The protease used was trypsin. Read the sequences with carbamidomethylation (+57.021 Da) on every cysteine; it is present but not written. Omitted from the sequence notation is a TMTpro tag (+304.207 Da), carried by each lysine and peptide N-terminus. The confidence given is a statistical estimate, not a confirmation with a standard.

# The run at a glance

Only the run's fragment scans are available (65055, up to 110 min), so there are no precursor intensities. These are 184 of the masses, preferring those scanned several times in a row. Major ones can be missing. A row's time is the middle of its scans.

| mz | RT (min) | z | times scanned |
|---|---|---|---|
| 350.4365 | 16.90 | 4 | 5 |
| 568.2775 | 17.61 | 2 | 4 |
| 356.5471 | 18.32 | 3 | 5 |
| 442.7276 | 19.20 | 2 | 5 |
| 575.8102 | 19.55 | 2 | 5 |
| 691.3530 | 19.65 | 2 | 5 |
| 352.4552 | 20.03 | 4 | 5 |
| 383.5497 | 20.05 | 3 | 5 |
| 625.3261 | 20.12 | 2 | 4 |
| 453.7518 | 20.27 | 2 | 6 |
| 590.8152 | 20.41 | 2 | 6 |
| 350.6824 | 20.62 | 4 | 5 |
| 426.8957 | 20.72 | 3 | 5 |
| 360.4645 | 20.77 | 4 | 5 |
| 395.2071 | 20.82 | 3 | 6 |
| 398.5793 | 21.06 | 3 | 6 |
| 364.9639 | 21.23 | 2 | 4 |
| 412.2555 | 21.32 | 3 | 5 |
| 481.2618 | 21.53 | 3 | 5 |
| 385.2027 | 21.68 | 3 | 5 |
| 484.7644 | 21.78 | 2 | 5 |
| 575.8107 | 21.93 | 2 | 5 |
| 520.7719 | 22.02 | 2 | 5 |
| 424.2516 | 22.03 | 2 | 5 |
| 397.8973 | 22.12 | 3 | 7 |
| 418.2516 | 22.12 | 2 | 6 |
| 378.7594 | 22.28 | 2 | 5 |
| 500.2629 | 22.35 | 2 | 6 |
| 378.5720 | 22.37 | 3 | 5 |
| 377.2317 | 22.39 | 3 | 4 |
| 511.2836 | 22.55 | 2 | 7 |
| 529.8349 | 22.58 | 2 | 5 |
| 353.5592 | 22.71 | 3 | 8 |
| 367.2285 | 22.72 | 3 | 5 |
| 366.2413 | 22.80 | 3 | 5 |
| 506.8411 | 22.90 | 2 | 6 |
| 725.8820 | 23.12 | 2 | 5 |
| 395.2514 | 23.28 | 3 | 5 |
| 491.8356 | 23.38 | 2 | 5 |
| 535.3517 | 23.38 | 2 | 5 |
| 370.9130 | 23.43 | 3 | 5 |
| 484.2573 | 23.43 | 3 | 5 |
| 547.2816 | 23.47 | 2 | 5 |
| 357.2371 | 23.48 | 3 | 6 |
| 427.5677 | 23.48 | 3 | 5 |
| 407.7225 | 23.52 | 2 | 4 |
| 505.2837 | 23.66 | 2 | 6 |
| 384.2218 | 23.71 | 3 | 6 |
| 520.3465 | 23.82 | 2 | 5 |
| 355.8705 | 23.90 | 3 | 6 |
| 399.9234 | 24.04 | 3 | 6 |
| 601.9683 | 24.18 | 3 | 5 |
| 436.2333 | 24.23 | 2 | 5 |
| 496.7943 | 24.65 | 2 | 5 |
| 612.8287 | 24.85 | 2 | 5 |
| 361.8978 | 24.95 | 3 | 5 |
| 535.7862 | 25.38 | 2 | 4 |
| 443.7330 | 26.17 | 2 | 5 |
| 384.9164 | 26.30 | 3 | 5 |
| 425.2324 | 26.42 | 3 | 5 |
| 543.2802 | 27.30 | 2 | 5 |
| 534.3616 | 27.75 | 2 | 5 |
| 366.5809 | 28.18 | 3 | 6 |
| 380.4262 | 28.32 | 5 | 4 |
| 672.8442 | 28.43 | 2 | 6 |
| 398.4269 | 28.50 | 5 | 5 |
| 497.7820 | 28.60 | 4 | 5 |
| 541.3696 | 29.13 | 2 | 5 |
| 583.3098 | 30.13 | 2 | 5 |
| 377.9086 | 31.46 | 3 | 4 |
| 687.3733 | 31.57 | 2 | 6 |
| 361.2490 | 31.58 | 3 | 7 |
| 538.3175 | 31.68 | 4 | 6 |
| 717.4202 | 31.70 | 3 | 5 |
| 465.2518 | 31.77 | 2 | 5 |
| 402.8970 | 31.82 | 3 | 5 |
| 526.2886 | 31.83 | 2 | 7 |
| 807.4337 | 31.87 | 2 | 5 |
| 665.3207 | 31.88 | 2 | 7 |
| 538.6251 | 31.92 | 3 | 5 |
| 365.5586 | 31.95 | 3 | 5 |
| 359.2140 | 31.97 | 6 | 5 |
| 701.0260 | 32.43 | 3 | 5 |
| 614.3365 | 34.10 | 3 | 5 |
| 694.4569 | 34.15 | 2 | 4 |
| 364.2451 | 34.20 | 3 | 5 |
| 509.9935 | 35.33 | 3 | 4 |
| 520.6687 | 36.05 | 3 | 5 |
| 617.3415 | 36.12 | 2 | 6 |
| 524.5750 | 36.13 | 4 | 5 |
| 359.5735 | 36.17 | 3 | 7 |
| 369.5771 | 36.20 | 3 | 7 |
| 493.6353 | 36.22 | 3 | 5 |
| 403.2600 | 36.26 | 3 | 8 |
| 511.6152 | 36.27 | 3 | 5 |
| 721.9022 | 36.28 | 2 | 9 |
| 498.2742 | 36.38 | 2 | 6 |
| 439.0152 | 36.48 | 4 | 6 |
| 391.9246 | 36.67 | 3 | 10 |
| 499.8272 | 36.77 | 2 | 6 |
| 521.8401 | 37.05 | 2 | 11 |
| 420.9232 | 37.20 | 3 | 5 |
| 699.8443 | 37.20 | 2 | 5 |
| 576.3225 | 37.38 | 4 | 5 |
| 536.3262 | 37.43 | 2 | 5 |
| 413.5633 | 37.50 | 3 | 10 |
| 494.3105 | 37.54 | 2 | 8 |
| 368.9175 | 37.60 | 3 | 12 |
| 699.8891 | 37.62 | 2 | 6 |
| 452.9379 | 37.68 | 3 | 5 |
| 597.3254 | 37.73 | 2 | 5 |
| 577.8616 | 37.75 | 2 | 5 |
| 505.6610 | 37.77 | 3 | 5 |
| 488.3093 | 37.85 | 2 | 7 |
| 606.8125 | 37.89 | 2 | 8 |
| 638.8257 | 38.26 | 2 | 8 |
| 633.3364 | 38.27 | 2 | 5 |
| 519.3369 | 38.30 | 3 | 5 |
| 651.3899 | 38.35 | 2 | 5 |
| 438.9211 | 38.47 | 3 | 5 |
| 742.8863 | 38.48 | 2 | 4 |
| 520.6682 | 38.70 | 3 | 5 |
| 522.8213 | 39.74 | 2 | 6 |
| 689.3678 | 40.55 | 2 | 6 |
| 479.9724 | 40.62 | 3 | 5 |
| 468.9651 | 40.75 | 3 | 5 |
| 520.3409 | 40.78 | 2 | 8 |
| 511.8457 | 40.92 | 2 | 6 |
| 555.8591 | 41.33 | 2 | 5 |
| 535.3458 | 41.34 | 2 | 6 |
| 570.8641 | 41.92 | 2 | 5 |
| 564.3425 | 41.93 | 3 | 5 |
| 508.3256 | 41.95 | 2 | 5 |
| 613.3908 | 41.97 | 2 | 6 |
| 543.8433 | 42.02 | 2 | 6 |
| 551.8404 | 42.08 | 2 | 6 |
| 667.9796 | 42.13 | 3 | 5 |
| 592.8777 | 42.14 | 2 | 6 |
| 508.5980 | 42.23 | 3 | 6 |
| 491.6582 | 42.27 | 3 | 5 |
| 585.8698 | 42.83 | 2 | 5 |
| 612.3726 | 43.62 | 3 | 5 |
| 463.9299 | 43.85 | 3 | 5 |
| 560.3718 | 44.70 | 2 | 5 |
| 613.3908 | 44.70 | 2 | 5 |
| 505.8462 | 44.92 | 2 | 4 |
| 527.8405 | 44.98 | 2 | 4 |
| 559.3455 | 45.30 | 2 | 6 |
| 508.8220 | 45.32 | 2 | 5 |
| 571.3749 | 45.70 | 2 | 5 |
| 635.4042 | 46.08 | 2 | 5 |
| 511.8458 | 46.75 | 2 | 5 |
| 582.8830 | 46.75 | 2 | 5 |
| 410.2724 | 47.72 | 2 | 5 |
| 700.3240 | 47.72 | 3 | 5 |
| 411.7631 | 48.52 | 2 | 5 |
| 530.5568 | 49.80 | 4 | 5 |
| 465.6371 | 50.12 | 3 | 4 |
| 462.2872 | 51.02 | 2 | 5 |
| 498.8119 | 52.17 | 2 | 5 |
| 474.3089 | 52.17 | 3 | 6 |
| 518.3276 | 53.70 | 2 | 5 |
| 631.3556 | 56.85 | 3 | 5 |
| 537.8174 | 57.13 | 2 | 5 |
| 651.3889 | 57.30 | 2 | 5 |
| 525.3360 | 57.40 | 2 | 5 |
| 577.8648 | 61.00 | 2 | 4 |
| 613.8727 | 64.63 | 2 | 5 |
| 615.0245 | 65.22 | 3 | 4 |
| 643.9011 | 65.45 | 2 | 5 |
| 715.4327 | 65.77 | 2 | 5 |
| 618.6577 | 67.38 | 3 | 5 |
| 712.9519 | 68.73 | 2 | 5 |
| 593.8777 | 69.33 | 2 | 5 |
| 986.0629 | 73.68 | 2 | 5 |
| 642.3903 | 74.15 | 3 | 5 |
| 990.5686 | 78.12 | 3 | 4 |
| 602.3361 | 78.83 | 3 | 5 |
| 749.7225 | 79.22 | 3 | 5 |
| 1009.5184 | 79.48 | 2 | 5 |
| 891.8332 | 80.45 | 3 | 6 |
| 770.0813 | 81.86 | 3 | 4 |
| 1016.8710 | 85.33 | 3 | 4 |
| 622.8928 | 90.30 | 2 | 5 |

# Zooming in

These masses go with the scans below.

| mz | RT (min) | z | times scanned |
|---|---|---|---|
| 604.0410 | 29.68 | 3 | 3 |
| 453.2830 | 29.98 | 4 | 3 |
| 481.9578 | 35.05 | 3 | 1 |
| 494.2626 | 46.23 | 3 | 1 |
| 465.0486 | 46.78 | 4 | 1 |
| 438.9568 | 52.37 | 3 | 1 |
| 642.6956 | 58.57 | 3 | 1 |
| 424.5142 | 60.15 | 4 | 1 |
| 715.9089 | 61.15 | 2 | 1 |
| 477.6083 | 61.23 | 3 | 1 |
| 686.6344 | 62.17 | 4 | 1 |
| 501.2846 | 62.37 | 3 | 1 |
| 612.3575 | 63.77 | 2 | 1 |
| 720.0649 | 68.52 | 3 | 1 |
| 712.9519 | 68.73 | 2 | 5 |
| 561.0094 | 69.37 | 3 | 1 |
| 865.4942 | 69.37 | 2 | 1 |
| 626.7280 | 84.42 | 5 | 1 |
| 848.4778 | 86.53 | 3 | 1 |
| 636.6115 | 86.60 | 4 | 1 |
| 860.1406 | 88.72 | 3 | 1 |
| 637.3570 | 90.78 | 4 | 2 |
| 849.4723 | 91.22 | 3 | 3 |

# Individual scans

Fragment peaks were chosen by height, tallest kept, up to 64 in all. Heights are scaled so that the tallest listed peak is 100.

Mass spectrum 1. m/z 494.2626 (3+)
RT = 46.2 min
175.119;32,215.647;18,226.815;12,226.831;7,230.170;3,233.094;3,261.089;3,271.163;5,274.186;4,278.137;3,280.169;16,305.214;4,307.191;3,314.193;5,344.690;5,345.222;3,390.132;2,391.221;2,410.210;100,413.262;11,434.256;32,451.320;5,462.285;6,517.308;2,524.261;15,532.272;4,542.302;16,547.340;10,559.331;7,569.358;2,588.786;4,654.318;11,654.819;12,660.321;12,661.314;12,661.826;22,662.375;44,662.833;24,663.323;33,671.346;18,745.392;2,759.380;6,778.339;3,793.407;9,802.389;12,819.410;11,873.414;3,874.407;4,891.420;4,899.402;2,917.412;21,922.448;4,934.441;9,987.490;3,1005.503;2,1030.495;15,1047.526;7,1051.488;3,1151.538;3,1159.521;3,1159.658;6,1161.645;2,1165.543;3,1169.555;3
Peptide: EIDMEEVRR
Estimated confidence: confident, 99%
Assignments:
175.119: y1+
215.647: y3++
233.094: int ME-CO
261.089: int ME
271.163: y4-H2O++
280.169: y4++
305.214: tag ion
314.193: y2-NH3+
344.690: y5++
390.132: int MEE
410.210: y6++
413.262: y3-NH3+
434.256: b1+
524.261: y8++
542.302: y4-NH3+
547.340: b2+
559.331: y4+
671.346: y5-NH3+
793.407: b4+
802.389: y6-NH3+
819.410: y6+
917.412: y7-NH3+
922.448: b5+
934.441: y7+
1030.495: y8-NH3+
1047.526: y8+
1051.488: b6+

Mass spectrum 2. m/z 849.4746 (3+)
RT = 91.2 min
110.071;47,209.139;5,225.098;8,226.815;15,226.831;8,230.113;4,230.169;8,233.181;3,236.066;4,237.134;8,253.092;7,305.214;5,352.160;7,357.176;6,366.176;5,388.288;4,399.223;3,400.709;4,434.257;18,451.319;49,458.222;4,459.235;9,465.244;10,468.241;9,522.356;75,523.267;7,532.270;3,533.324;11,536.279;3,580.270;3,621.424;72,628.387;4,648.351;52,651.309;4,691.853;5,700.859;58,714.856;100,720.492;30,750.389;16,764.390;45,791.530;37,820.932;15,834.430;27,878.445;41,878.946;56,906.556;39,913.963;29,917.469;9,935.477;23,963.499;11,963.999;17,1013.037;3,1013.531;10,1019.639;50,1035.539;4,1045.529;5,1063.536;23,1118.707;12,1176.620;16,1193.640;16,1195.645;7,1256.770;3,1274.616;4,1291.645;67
Peptide: EVDWTQLDHVIDAVVAK
Estimated confidence: confident, 99%
Assignments:
110.071: imm H
209.139: int HV-CO
225.098: int DH-CO
230.113: int TQ
237.134: int HV
253.092: int DH
305.214: tag ion
352.160: int DHV
357.176: int QLD
366.176: int LDH
399.223: int VIDA
434.257: b1+
451.319: y1+
458.222: int TQLD
465.244: int LDHV
522.356: y2+
533.324: b2+
621.424: y3+
628.387: y9++
648.351: b3+
714.856: b9++
720.492: y4+
764.390: b10++
791.530: y5+
820.932: b11++
834.430: b4+
878.445: b12++
878.946: b12++ iso1
906.556: y6+
913.963: b13++
917.469: b5-H2O+
935.477: b5+
963.499: b14++
963.999: b14++ iso1
1013.037: b15++
1019.639: y7+
1035.539: a6+
1045.529: b6-H2O+
1063.536: b6+
1118.707: y8+
1176.620: b7+
1274.616: b8-NH3+
1291.645: b8+

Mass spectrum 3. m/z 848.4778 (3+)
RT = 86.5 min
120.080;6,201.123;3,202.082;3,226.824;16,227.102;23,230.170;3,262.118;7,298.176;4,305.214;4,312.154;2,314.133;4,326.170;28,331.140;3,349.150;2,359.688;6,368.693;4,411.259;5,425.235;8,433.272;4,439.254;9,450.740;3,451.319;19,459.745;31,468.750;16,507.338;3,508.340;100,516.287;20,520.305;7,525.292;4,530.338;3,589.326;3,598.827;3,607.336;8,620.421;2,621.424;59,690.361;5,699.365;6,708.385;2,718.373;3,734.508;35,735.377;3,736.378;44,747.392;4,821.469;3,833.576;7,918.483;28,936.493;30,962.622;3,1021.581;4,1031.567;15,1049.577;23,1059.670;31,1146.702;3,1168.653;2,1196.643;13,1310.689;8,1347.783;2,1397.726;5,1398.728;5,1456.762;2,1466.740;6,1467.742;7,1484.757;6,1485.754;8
Peptide: GASSEISLFNSSPEVILGK
Estimated confidence: confident, 99%
Assignments:
120.080: imm F
201.123: int IS
202.082: int NS
227.102: int PE
262.118: int FN
305.214: tag ion
314.133: int SPE
326.170: int PEV
331.140: int FNS-H2O
349.150: int FNS
433.272: b2+
439.254: int PEVI
451.319: y1+
508.340: y2+
520.305: b3+
530.338: y7++
589.326: b4-H2O+
607.336: b4+
621.424: y3+
708.385: a5+
718.373: b5-H2O+
734.508: y4+
736.378: b5+
833.576: y5+
918.483: b7-H2O+
936.493: b7+
962.622: y6+
1021.581: a8+
1031.567: b8-H2O+
1049.577: b8+
1059.670: y7+
1146.702: y8+
1168.653: a9+
1196.643: b9+
1310.689: b10+
1347.783: y10+
1397.726: b11+
1398.728: b11+ iso1
1456.762: a12+
1466.740: b12-H2O+
1467.742: b12-H2O+ iso1
1484.757: b12+
1485.754: b12+ iso1

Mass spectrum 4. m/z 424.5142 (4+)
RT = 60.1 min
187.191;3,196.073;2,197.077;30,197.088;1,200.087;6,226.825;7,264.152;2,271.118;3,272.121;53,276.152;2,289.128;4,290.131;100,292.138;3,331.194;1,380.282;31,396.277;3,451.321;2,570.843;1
Peptide: HLNRLEQVLIR
Estimated confidence: tentative, 60%
Assignments:
570.843: y9++

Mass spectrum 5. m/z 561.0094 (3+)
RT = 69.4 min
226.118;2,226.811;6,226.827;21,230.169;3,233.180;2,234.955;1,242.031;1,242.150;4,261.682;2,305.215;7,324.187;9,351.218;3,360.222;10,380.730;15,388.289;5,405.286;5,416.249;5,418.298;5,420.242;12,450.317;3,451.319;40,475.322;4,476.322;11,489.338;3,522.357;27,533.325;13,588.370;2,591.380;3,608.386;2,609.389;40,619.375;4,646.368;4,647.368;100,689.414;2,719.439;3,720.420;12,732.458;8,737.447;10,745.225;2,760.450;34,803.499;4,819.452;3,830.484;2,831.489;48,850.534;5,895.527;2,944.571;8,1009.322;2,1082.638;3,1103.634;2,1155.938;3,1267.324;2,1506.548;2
Peptide: DLNLALQSAK
Estimated confidence: confident, 99%
Assignments:
242.150: int LQ
261.682: y2++
305.215: tag ion
360.222: y4-H2O++
420.242: b1+
451.319: y1+
522.357: y2+
533.325: b2+
591.380: y3-H2O+
609.389: y3+
619.375: a3+
647.368: b3+
719.439: y4-H2O+
720.420: y4-NH3+
732.458: a4+
737.447: y4+
760.450: b4+
803.499: a5+
831.489: b5+
850.534: y5+
944.571: b6+

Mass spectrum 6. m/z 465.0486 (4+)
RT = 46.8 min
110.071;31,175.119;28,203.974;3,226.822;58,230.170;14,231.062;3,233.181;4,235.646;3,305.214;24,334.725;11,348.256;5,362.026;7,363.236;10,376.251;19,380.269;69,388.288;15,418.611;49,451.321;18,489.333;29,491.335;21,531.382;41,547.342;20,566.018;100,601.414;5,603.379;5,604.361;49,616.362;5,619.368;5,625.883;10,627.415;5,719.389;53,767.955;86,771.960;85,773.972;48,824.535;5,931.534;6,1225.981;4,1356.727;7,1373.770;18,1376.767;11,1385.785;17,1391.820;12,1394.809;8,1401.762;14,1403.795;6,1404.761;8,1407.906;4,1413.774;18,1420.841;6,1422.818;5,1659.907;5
Peptide: ALDDVKKR
Estimated confidence: confident, 99%
Assignments:
175.119: y1+
305.214: tag ion
348.256: a1+
376.251: b1+
380.269: y4+++
418.611: y5+++
489.333: b2+
604.361: b3+
625.883: b6++
627.415: y5++
719.389: b4+

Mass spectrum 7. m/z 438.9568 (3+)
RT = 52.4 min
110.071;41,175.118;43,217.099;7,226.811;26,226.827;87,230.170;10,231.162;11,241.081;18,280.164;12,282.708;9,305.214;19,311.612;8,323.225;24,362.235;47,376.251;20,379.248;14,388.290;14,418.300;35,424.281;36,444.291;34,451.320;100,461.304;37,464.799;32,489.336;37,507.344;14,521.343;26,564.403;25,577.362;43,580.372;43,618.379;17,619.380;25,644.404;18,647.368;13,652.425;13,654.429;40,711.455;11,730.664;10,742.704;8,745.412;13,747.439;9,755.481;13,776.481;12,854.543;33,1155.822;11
Peptide: RVTPIGIVR
Estimated confidence: confident, 99%
Assignments:
175.118: y1+
231.162: b1++
305.214: tag ion
444.291: y4+
464.799: b6++
521.343: b7++
644.404: b3-NH3+
654.429: y6+
755.481: y7+
854.543: y8+

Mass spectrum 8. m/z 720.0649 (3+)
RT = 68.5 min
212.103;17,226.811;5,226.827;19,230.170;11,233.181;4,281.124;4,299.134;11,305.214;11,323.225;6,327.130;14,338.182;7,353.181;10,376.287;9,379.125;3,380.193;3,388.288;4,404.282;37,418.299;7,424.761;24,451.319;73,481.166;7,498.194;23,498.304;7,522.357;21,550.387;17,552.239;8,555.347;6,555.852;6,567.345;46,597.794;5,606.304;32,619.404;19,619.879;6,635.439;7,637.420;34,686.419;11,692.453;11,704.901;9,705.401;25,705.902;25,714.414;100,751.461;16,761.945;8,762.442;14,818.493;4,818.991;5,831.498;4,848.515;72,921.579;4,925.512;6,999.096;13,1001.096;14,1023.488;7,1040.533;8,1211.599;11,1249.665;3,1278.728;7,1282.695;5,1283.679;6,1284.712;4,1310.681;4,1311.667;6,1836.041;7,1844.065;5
Peptide: VYFPNDNGVPNSVK
Estimated confidence: confident, 99%
Assignments:
212.103: int PN
281.124: int PNS-H2O
299.134: int PNS
305.214: tag ion
327.130: int PND
376.287: a1+
404.282: b1+
424.761: y5++
451.319: y1+
498.194: int PNDNG
550.387: y2+
567.345: b2+
619.404: y3-H2O+
637.420: y3+
686.419: a3+
714.414: b3+
751.461: y4+
848.515: y5+
925.512: b5+
1040.533: b6+
1211.599: b8+

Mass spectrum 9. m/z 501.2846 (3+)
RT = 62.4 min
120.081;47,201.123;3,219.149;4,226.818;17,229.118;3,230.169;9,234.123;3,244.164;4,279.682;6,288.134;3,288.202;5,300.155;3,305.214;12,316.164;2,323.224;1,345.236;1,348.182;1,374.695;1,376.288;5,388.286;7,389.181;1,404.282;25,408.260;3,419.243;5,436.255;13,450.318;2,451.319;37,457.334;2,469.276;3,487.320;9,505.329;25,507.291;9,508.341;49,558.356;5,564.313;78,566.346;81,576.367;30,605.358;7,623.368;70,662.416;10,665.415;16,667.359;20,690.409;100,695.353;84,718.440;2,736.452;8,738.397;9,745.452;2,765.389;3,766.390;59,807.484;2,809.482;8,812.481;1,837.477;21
Peptide: MAGMAIDGK
Estimated confidence: confident, 99%
Assignments:
201.123: int ID-CO
229.118: int ID
300.155: int AID
305.214: tag ion
408.260: a1+
436.255: b1+
451.319: y1+
507.291: b2+
508.341: y2+
564.313: b3+
605.358: y3-H2O+
623.368: y3+
667.359: a4+
695.353: b4+
718.440: y4-H2O+
736.452: y4+
738.397: a5+
766.390: b5+
807.484: y5+
Further peaks fit a co-eluting peptide: VTANFVDK (3+), giving b2+ 505.329, y2+ 566.346, b3+ 576.367, y3+ 665.415, b4+ 690.409, y4+ 812.481, b5+ 837.477

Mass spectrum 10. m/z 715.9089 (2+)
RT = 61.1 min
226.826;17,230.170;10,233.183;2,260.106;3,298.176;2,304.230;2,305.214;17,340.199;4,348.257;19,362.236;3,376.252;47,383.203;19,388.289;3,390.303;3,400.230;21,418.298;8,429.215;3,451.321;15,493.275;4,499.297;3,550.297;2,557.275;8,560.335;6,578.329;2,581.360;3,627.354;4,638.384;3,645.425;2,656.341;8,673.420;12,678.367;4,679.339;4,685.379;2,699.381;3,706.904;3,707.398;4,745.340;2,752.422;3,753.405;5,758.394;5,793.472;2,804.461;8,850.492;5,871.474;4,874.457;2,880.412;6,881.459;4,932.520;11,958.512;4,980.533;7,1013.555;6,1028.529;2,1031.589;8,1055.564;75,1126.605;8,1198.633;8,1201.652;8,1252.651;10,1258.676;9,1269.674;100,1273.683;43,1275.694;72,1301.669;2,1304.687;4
Peptide: APSIMQVPGAR
Estimated confidence: confident, 99%
Assignments:
298.176: int PSI
305.214: tag ion
348.257: a1+
376.252: b1+
383.203: y4-NH3+
400.230: y4+
429.215: int PSIM
499.297: y5+
557.275: int PSIMQ
560.335: b3+
627.354: y6+
645.425: a4+
656.341: int PSIMQV
673.420: b4+
706.904: parent-H2O++
707.398: parent-NH3++
758.394: y7+
804.461: b5+
871.474: y8+
932.520: b6+
958.512: y9+
1031.589: b7+
1055.564: y10+
Further peaks fit a co-eluting peptide: LYGNLDK (2+), giving y1+ 451.321, b2+ 581.360, b3+ 638.384, b4+ 752.422, y4+ 793.472, y5+ 850.492, b6+ 980.533, y6+ 1013.555

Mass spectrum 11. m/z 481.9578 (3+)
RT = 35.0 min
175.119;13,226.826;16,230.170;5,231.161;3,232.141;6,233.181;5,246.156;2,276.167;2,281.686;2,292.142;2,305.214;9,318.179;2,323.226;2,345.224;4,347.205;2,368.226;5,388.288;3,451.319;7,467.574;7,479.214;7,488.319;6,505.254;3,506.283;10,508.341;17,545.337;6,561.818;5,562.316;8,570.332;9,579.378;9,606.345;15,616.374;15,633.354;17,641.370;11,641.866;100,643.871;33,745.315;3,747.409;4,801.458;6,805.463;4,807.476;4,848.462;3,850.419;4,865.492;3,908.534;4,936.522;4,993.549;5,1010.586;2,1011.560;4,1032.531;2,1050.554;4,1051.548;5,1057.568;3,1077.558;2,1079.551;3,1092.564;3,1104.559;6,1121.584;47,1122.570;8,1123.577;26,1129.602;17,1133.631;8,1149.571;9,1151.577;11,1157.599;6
Peptide: RTAMTAGK
Estimated confidence: fairly confident, 90%
Assignments:
231.161: b1++
281.686: b2++
305.214: tag ion
451.319: y1+
508.341: y2+
545.337: b2-NH3+
579.378: y3+
616.374: b3-NH3+
747.409: b4-NH3+
848.462: b5-NH3+
865.492: b5+
908.534: a6+
936.522: b6+
993.549: b7+

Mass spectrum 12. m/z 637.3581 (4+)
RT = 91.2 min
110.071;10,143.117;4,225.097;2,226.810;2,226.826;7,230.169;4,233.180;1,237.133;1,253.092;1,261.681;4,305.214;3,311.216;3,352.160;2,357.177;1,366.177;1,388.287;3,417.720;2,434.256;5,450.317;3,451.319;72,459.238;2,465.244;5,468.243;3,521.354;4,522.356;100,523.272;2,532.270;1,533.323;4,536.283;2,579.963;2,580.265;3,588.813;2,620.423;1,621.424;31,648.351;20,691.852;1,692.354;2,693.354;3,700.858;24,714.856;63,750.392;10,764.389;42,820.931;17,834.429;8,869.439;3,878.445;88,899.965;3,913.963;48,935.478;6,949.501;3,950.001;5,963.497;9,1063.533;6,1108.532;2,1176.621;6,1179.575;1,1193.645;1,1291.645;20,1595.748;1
Same neutral mass as scan 2, in a different charge state and at about the same time. The peaks in common include scan 2's b10++, b11++, b12++, b13++, b14++, y1+, y2+ and y3+.
Peptide: EVDWTQLDHVIDAVVAK
Estimated confidence: confident, 99%
Assignments:
110.071: imm H
225.097: int DH-CO
237.133: int HV
253.092: int DH
261.681: y2++
305.214: tag ion
311.216: y3++
352.160: int DHV
357.177: int QLD
366.177: int LDH
434.256: b1+
451.319: y1+
465.244: int LDHV
522.356: y2+
533.323: b2+
621.424: y3+
648.351: b3+
714.856: b9++
764.389: b10++
820.931: b11++
834.429: b4+
869.439: b12-H2O++
878.445: b12++
913.963: b13++
935.478: b5+
963.497: b14++
1063.533: b6+
1176.621: b7+
1291.645: b8+

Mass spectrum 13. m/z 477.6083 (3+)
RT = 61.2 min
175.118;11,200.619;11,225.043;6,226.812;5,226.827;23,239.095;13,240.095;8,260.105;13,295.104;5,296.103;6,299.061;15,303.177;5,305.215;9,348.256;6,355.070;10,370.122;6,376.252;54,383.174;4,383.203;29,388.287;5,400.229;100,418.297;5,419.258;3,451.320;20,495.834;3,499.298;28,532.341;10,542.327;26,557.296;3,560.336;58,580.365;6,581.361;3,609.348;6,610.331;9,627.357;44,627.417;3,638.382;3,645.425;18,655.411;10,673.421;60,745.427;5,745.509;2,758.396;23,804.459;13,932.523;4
The same neutral mass as scan 10, in a different charge state and at about the same time. Recurring here: that scan's b3+, b4+, b5+, b6+, y4+, y5+, y6+ and y7+.
Peptide: APSIMQVPGAR
Estimated confidence: confident, 99%
Assignments:
175.118: y1+
200.619: y4++
260.105: int MQ
303.177: y3+
305.215: tag ion
348.256: a1+
376.252: b1+
383.203: y4-NH3+
400.229: y4+
499.298: y5+
532.341: a3+
542.327: b3-H2O+
560.336: b3+
610.331: y6-NH3+
627.357: y6+
645.425: a4+
655.411: b4-H2O+
673.421: b4+
758.396: y7+
804.459: b5+
932.523: b6+

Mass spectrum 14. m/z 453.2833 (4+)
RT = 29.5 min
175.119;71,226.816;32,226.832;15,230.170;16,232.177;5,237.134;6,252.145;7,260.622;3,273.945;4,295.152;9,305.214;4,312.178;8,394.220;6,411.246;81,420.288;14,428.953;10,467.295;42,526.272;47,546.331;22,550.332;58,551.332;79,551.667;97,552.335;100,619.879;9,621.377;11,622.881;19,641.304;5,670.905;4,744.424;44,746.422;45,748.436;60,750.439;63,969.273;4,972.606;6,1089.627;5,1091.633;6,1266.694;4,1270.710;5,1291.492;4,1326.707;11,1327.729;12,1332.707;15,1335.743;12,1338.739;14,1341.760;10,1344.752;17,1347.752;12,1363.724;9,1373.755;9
Peptide: KKDDVHR
Estimated confidence: confident, 99%
Assignments:
175.119: y1+
295.152: y2-NH3+
305.214: tag ion
312.178: y2+
394.220: y3-NH3+
411.246: y3+
428.953: b3+++
467.295: b4+++
526.272: y4+
641.304: y5+

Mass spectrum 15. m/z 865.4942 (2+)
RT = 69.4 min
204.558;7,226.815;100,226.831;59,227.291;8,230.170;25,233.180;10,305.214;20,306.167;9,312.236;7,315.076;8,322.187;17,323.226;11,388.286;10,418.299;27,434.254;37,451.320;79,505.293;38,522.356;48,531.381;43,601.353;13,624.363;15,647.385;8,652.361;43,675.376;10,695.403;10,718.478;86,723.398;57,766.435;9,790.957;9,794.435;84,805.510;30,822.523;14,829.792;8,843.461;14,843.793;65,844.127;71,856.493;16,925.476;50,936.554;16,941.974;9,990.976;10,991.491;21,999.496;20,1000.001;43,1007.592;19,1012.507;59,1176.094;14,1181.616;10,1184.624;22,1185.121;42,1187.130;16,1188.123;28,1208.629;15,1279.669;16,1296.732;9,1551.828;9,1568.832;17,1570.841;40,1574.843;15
Peptide: EAFAAMSPVAK
Estimated confidence: confident, 99%
Assignments:
305.214: tag ion
434.254: b1+
451.320: y1+
505.293: b2+
522.356: y2+
624.363: a3+
652.361: b3+
695.403: a4+
718.478: y4+
723.398: b4+
794.435: b5+
805.510: y5+
856.493: parent-H2O++
925.476: b6+
936.554: y6+
1007.592: y7+
1012.507: b7+
1208.629: b9+
1279.669: b10+
1296.732: y10+

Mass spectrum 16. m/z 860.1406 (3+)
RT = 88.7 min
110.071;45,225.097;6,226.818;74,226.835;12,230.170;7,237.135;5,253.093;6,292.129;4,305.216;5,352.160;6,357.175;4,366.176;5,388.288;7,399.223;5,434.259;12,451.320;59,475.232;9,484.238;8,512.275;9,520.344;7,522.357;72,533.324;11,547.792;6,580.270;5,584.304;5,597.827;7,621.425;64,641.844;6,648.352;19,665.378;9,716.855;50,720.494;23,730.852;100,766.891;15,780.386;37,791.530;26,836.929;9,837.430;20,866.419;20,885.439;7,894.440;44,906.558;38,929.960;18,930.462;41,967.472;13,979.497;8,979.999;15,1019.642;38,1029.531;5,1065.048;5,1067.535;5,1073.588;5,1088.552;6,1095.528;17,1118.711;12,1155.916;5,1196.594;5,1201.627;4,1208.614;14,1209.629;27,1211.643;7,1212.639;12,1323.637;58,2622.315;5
Against scan 12, the neutral mass is about 32.00 Da heavier. The peaks in common include that scan's b1+, b2+, b3+, y1+, y2+ and y3+. Moved by the same mass: that scan's b4+ to 866.419, b5+ to 967.472, b6+ to 1095.528, b7+ to 1208.614, b8+ to 1323.637.
Peptide: EVDW[Dioxidation]TQLDHVIDAVVAK
Estimated confidence: fairly confident, 90%
Assignments:
110.071: imm H
225.097: int DH-CO
237.135: int HV
253.093: int DH
305.216: tag ion
352.160: int DHV
357.175: int QLD
366.176: int LDH
399.223: int VIDA
434.259: b1+
451.320: y1+
522.357: y2+
533.324: b2+
621.425: y3+
648.352: b3+
720.494: y4+
730.852: b9++
780.386: b10++
791.530: y5+
836.929: b11++
866.419: b4+
885.439: b12-H2O++
894.440: b12++
906.558: y6+
929.960: b13++
967.472: b5+
979.497: b14++
979.999: b14++ iso1
1019.642: y7+
1067.535: a6+
1095.528: b6+
1118.711: y8+
1208.614: b7+
1323.637: b8+

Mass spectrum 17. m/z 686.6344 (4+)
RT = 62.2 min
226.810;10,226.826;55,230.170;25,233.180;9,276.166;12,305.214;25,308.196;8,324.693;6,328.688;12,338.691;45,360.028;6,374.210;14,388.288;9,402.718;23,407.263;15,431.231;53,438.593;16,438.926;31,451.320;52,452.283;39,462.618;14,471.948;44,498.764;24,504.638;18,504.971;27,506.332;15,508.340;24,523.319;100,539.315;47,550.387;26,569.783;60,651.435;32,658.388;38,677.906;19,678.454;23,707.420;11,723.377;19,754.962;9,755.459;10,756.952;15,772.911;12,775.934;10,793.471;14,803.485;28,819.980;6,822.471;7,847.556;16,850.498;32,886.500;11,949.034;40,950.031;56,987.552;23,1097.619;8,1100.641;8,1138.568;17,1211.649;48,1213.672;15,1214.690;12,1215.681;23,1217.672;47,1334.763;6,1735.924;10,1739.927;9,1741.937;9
Peptide: YAHAGGYNPPIVVIHGN[Deamidated]QVK
Estimated confidence: fairly confident, 95%
Assignments:
305.214: tag ion
308.196: int PPI
338.691: b3++
374.210: b4++
402.718: b5++
407.263: int PPIV
431.231: b6++
451.320: y1+
506.332: int PPIVV
539.315: b2+
550.387: y2+
569.783: b8++
678.454: y3+
723.377: b11++
754.962: y11++
755.459: y11++ iso1
772.911: b12++
793.471: y4+
803.485: y12++
850.498: y5+
987.552: y6+
1100.641: y7+
1138.568: b8+
1739.927: b14-NH3+

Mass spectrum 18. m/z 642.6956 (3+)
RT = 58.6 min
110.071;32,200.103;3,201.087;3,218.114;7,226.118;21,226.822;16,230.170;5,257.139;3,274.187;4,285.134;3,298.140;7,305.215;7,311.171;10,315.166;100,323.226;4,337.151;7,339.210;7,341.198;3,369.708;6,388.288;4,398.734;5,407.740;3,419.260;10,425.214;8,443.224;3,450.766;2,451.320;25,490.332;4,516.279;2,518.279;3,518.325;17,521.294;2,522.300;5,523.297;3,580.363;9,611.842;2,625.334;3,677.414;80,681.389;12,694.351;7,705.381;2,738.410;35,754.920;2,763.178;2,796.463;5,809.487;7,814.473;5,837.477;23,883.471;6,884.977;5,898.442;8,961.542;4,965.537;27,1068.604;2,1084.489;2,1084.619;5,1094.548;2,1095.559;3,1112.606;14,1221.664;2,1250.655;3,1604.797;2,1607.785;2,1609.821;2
Peptide: NVYGVQFHPEK
Estimated confidence: confident, 99%
Assignments:
110.071: imm H
257.139: int FH-CO
285.134: int FH
305.215: tag ion
339.210: y3++
398.734: y4-H2O++
407.740: y4++
419.260: b1+
451.320: y1+
490.332: a2+
518.325: b2+
580.363: y2+
625.334: b8++
677.414: y3+
681.389: b3+
738.410: b4+
796.463: y4-H2O+
809.487: a5+
814.473: y4+
837.477: b5+
961.542: y5+
965.537: b6+
1112.606: b7+

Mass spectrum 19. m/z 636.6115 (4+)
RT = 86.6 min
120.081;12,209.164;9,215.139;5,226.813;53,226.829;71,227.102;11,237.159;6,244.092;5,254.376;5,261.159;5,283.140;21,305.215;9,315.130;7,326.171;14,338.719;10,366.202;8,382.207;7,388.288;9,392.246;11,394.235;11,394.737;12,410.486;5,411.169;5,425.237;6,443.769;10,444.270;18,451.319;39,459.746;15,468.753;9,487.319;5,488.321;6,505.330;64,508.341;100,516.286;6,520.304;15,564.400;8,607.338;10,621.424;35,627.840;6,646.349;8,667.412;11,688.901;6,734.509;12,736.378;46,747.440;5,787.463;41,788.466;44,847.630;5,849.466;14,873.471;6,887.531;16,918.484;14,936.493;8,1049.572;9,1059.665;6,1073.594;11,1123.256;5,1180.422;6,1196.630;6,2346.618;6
Same neutral mass as scan 3, at another charge and at about the same time. Recurring here: scan 3's b5+, b7+, b8+, y1+, y2+, y3+, y4+ and y7+.
Peptide: GASSEISLFNSSPEVILGK
Estimated confidence: confident, 99%
Assignments:
120.081: imm F
305.215: tag ion
326.171: int PEV
451.319: y1+
508.341: y2+
520.304: b3+
607.338: b4+
621.424: y3+
734.509: y4+
736.378: b5+
849.466: b6+
918.484: b7-H2O+
936.493: b7+
1049.572: b8+
1059.665: y7+

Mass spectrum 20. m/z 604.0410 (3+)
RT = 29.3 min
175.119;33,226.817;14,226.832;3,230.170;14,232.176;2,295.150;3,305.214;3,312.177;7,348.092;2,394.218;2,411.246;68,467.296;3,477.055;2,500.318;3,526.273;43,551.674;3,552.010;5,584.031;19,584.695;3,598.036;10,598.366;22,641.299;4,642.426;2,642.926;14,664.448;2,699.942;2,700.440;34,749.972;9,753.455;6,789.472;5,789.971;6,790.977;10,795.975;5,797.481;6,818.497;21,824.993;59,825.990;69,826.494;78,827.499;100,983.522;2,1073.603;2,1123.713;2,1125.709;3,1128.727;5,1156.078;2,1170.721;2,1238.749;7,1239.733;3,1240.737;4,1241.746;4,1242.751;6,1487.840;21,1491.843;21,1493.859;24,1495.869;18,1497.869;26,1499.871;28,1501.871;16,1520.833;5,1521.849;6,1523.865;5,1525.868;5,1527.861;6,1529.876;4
Same neutral mass as scan 14, at another charge and at about the same time. The peaks in common include scan 14's y1+, y2+, y3+, y4+ and y5+.
Peptide: KKDDVHR
Estimated confidence: confident, 99%
Assignments:
175.119: y1+
295.150: y2-NH3+
305.214: tag ion
312.177: y2+
394.218: y3-NH3+
411.246: y3+
526.273: y4+
598.036: parent-H2O+++
598.366: parent-NH3+++
641.299: y5+
642.926: b3++
700.440: b4++
749.972: b5++
818.497: b6++
1073.603: y6+

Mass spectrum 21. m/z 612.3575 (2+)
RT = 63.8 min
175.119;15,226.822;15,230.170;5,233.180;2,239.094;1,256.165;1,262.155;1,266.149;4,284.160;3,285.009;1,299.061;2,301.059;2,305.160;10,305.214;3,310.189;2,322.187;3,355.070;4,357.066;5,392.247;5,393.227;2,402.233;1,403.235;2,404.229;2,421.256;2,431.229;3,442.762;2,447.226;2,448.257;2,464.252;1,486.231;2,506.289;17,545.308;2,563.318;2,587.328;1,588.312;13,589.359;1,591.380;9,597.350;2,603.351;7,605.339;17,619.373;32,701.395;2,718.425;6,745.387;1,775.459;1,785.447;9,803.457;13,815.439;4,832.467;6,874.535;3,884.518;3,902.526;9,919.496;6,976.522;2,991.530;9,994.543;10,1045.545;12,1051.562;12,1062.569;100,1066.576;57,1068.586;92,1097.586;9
Peptide: SNLPSVFR
Estimated confidence: confident, 99%
Assignments:
175.119: y1+
266.149: int PSV-H2O
284.160: int PSV
305.160: y2-NH3+
305.214: tag ion
322.187: y2+
392.247: b1+
404.229: y3-NH3+
421.256: y3+
431.229: int PSVF
506.289: b2+
587.328: y5-H2O+
588.312: y5-NH3+
591.380: a3+
603.351: parent-H2O++
605.339: y5+
619.373: b3+
701.395: y6-NH3+
718.425: y6+
775.459: a5+
785.447: b5-H2O+
803.457: b5+
815.439: y7-NH3+
832.467: y7+
874.535: a6+
884.518: b6-H2O+
902.526: b6+

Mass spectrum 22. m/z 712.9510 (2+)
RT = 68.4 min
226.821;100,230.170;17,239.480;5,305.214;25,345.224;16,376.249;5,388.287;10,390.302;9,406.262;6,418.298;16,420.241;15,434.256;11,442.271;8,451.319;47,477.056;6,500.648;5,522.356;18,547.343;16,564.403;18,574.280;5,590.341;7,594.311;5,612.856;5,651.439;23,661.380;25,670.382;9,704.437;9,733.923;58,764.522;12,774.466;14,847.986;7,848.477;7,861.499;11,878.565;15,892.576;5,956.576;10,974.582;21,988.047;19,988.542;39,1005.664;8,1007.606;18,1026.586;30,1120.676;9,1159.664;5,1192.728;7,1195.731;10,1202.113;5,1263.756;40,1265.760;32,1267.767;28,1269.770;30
Peptide: IENISLK
Estimated confidence: confident, 99%
Assignments:
305.214: tag ion
390.302: a1+
418.298: b1+
451.319: y1+
547.343: b2+
564.403: y2+
651.439: y3+
661.380: b3+
704.437: parent-NH3++
764.522: y4+
774.466: b4+
861.499: b5+
878.565: y5+
956.576: b6-H2O+
974.582: b6+
1007.606: y6+

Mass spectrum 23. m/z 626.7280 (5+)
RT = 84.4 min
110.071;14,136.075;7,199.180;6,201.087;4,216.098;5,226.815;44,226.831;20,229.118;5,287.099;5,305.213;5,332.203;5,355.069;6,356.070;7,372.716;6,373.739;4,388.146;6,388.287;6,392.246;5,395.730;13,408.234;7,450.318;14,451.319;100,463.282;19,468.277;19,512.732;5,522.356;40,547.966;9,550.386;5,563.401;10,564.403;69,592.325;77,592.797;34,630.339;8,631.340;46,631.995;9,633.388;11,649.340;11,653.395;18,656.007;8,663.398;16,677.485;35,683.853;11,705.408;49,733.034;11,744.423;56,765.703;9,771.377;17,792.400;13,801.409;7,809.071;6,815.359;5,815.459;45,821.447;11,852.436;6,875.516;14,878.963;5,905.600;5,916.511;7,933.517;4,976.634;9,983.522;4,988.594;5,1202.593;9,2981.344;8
Peptide: SAELLDTMAHDYRQLYQHMAK
Estimated confidence: confident, 99%
Assignments:
110.071: imm H
136.075: imm Y
305.213: tag ion
392.246: b1+
395.730: y4++
451.319: y1+
463.282: b2+
522.356: y2+
547.966: y10+++
592.325: b3+
631.995: y12+++
653.395: y3+
705.408: b4+
733.034: y15+++
771.377: y16+++
809.071: y17+++
821.447: y10++
878.963: y11++
933.517: b6+
Further peaks fit a co-eluting peptide: YYLATGGGDISQAEVLLK (4+), giving y2+ 564.403, b2+ 631.340, y3+ 677.485, b3+ 744.423, b4+ 815.459, y5+ 905.600, b5+ 916.511, y6+ 976.634, b9+ 1202.593

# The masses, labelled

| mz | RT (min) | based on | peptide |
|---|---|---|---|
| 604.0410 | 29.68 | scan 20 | KKDDVHR |
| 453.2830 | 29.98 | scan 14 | KKDDVHR |
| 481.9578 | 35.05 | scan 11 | RTAMTAGK |
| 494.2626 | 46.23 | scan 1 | EIDMEEVRR |
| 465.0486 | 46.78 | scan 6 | ALDDVKKR |
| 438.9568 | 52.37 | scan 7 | RVTPIGIVR |
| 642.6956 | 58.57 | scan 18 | NVYGVQFHPEK |
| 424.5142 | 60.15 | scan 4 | HLNRLEQVLIR (uncertain) |
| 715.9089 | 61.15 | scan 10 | APSIMQVPGAR |
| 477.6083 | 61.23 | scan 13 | APSIMQVPGAR |
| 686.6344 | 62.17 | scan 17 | YAHAGGYNPPIVVIHGN[Deamidated]QVK |
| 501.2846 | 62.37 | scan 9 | MAGMAIDGK |
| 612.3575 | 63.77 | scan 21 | SNLPSVFR |
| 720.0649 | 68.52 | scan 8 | VYFPNDNGVPNSVK |
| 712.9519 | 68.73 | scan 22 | IENISLK |
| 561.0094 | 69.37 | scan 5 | DLNLALQSAK |
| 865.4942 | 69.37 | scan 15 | EAFAAMSPVAK |
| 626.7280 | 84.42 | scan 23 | SAELLDTMAHDYRQLYQHMAK |
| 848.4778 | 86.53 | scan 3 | GASSEISLFNSSPEVILGK |
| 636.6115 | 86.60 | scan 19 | GASSEISLFNSSPEVILGK |
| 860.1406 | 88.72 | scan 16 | EVDW[Dioxidation]TQLDHVIDAVVAK |
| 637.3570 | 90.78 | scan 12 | EVDWTQLDHVIDAVVAK |
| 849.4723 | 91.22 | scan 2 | EVDWTQLDHVIDAVVAK |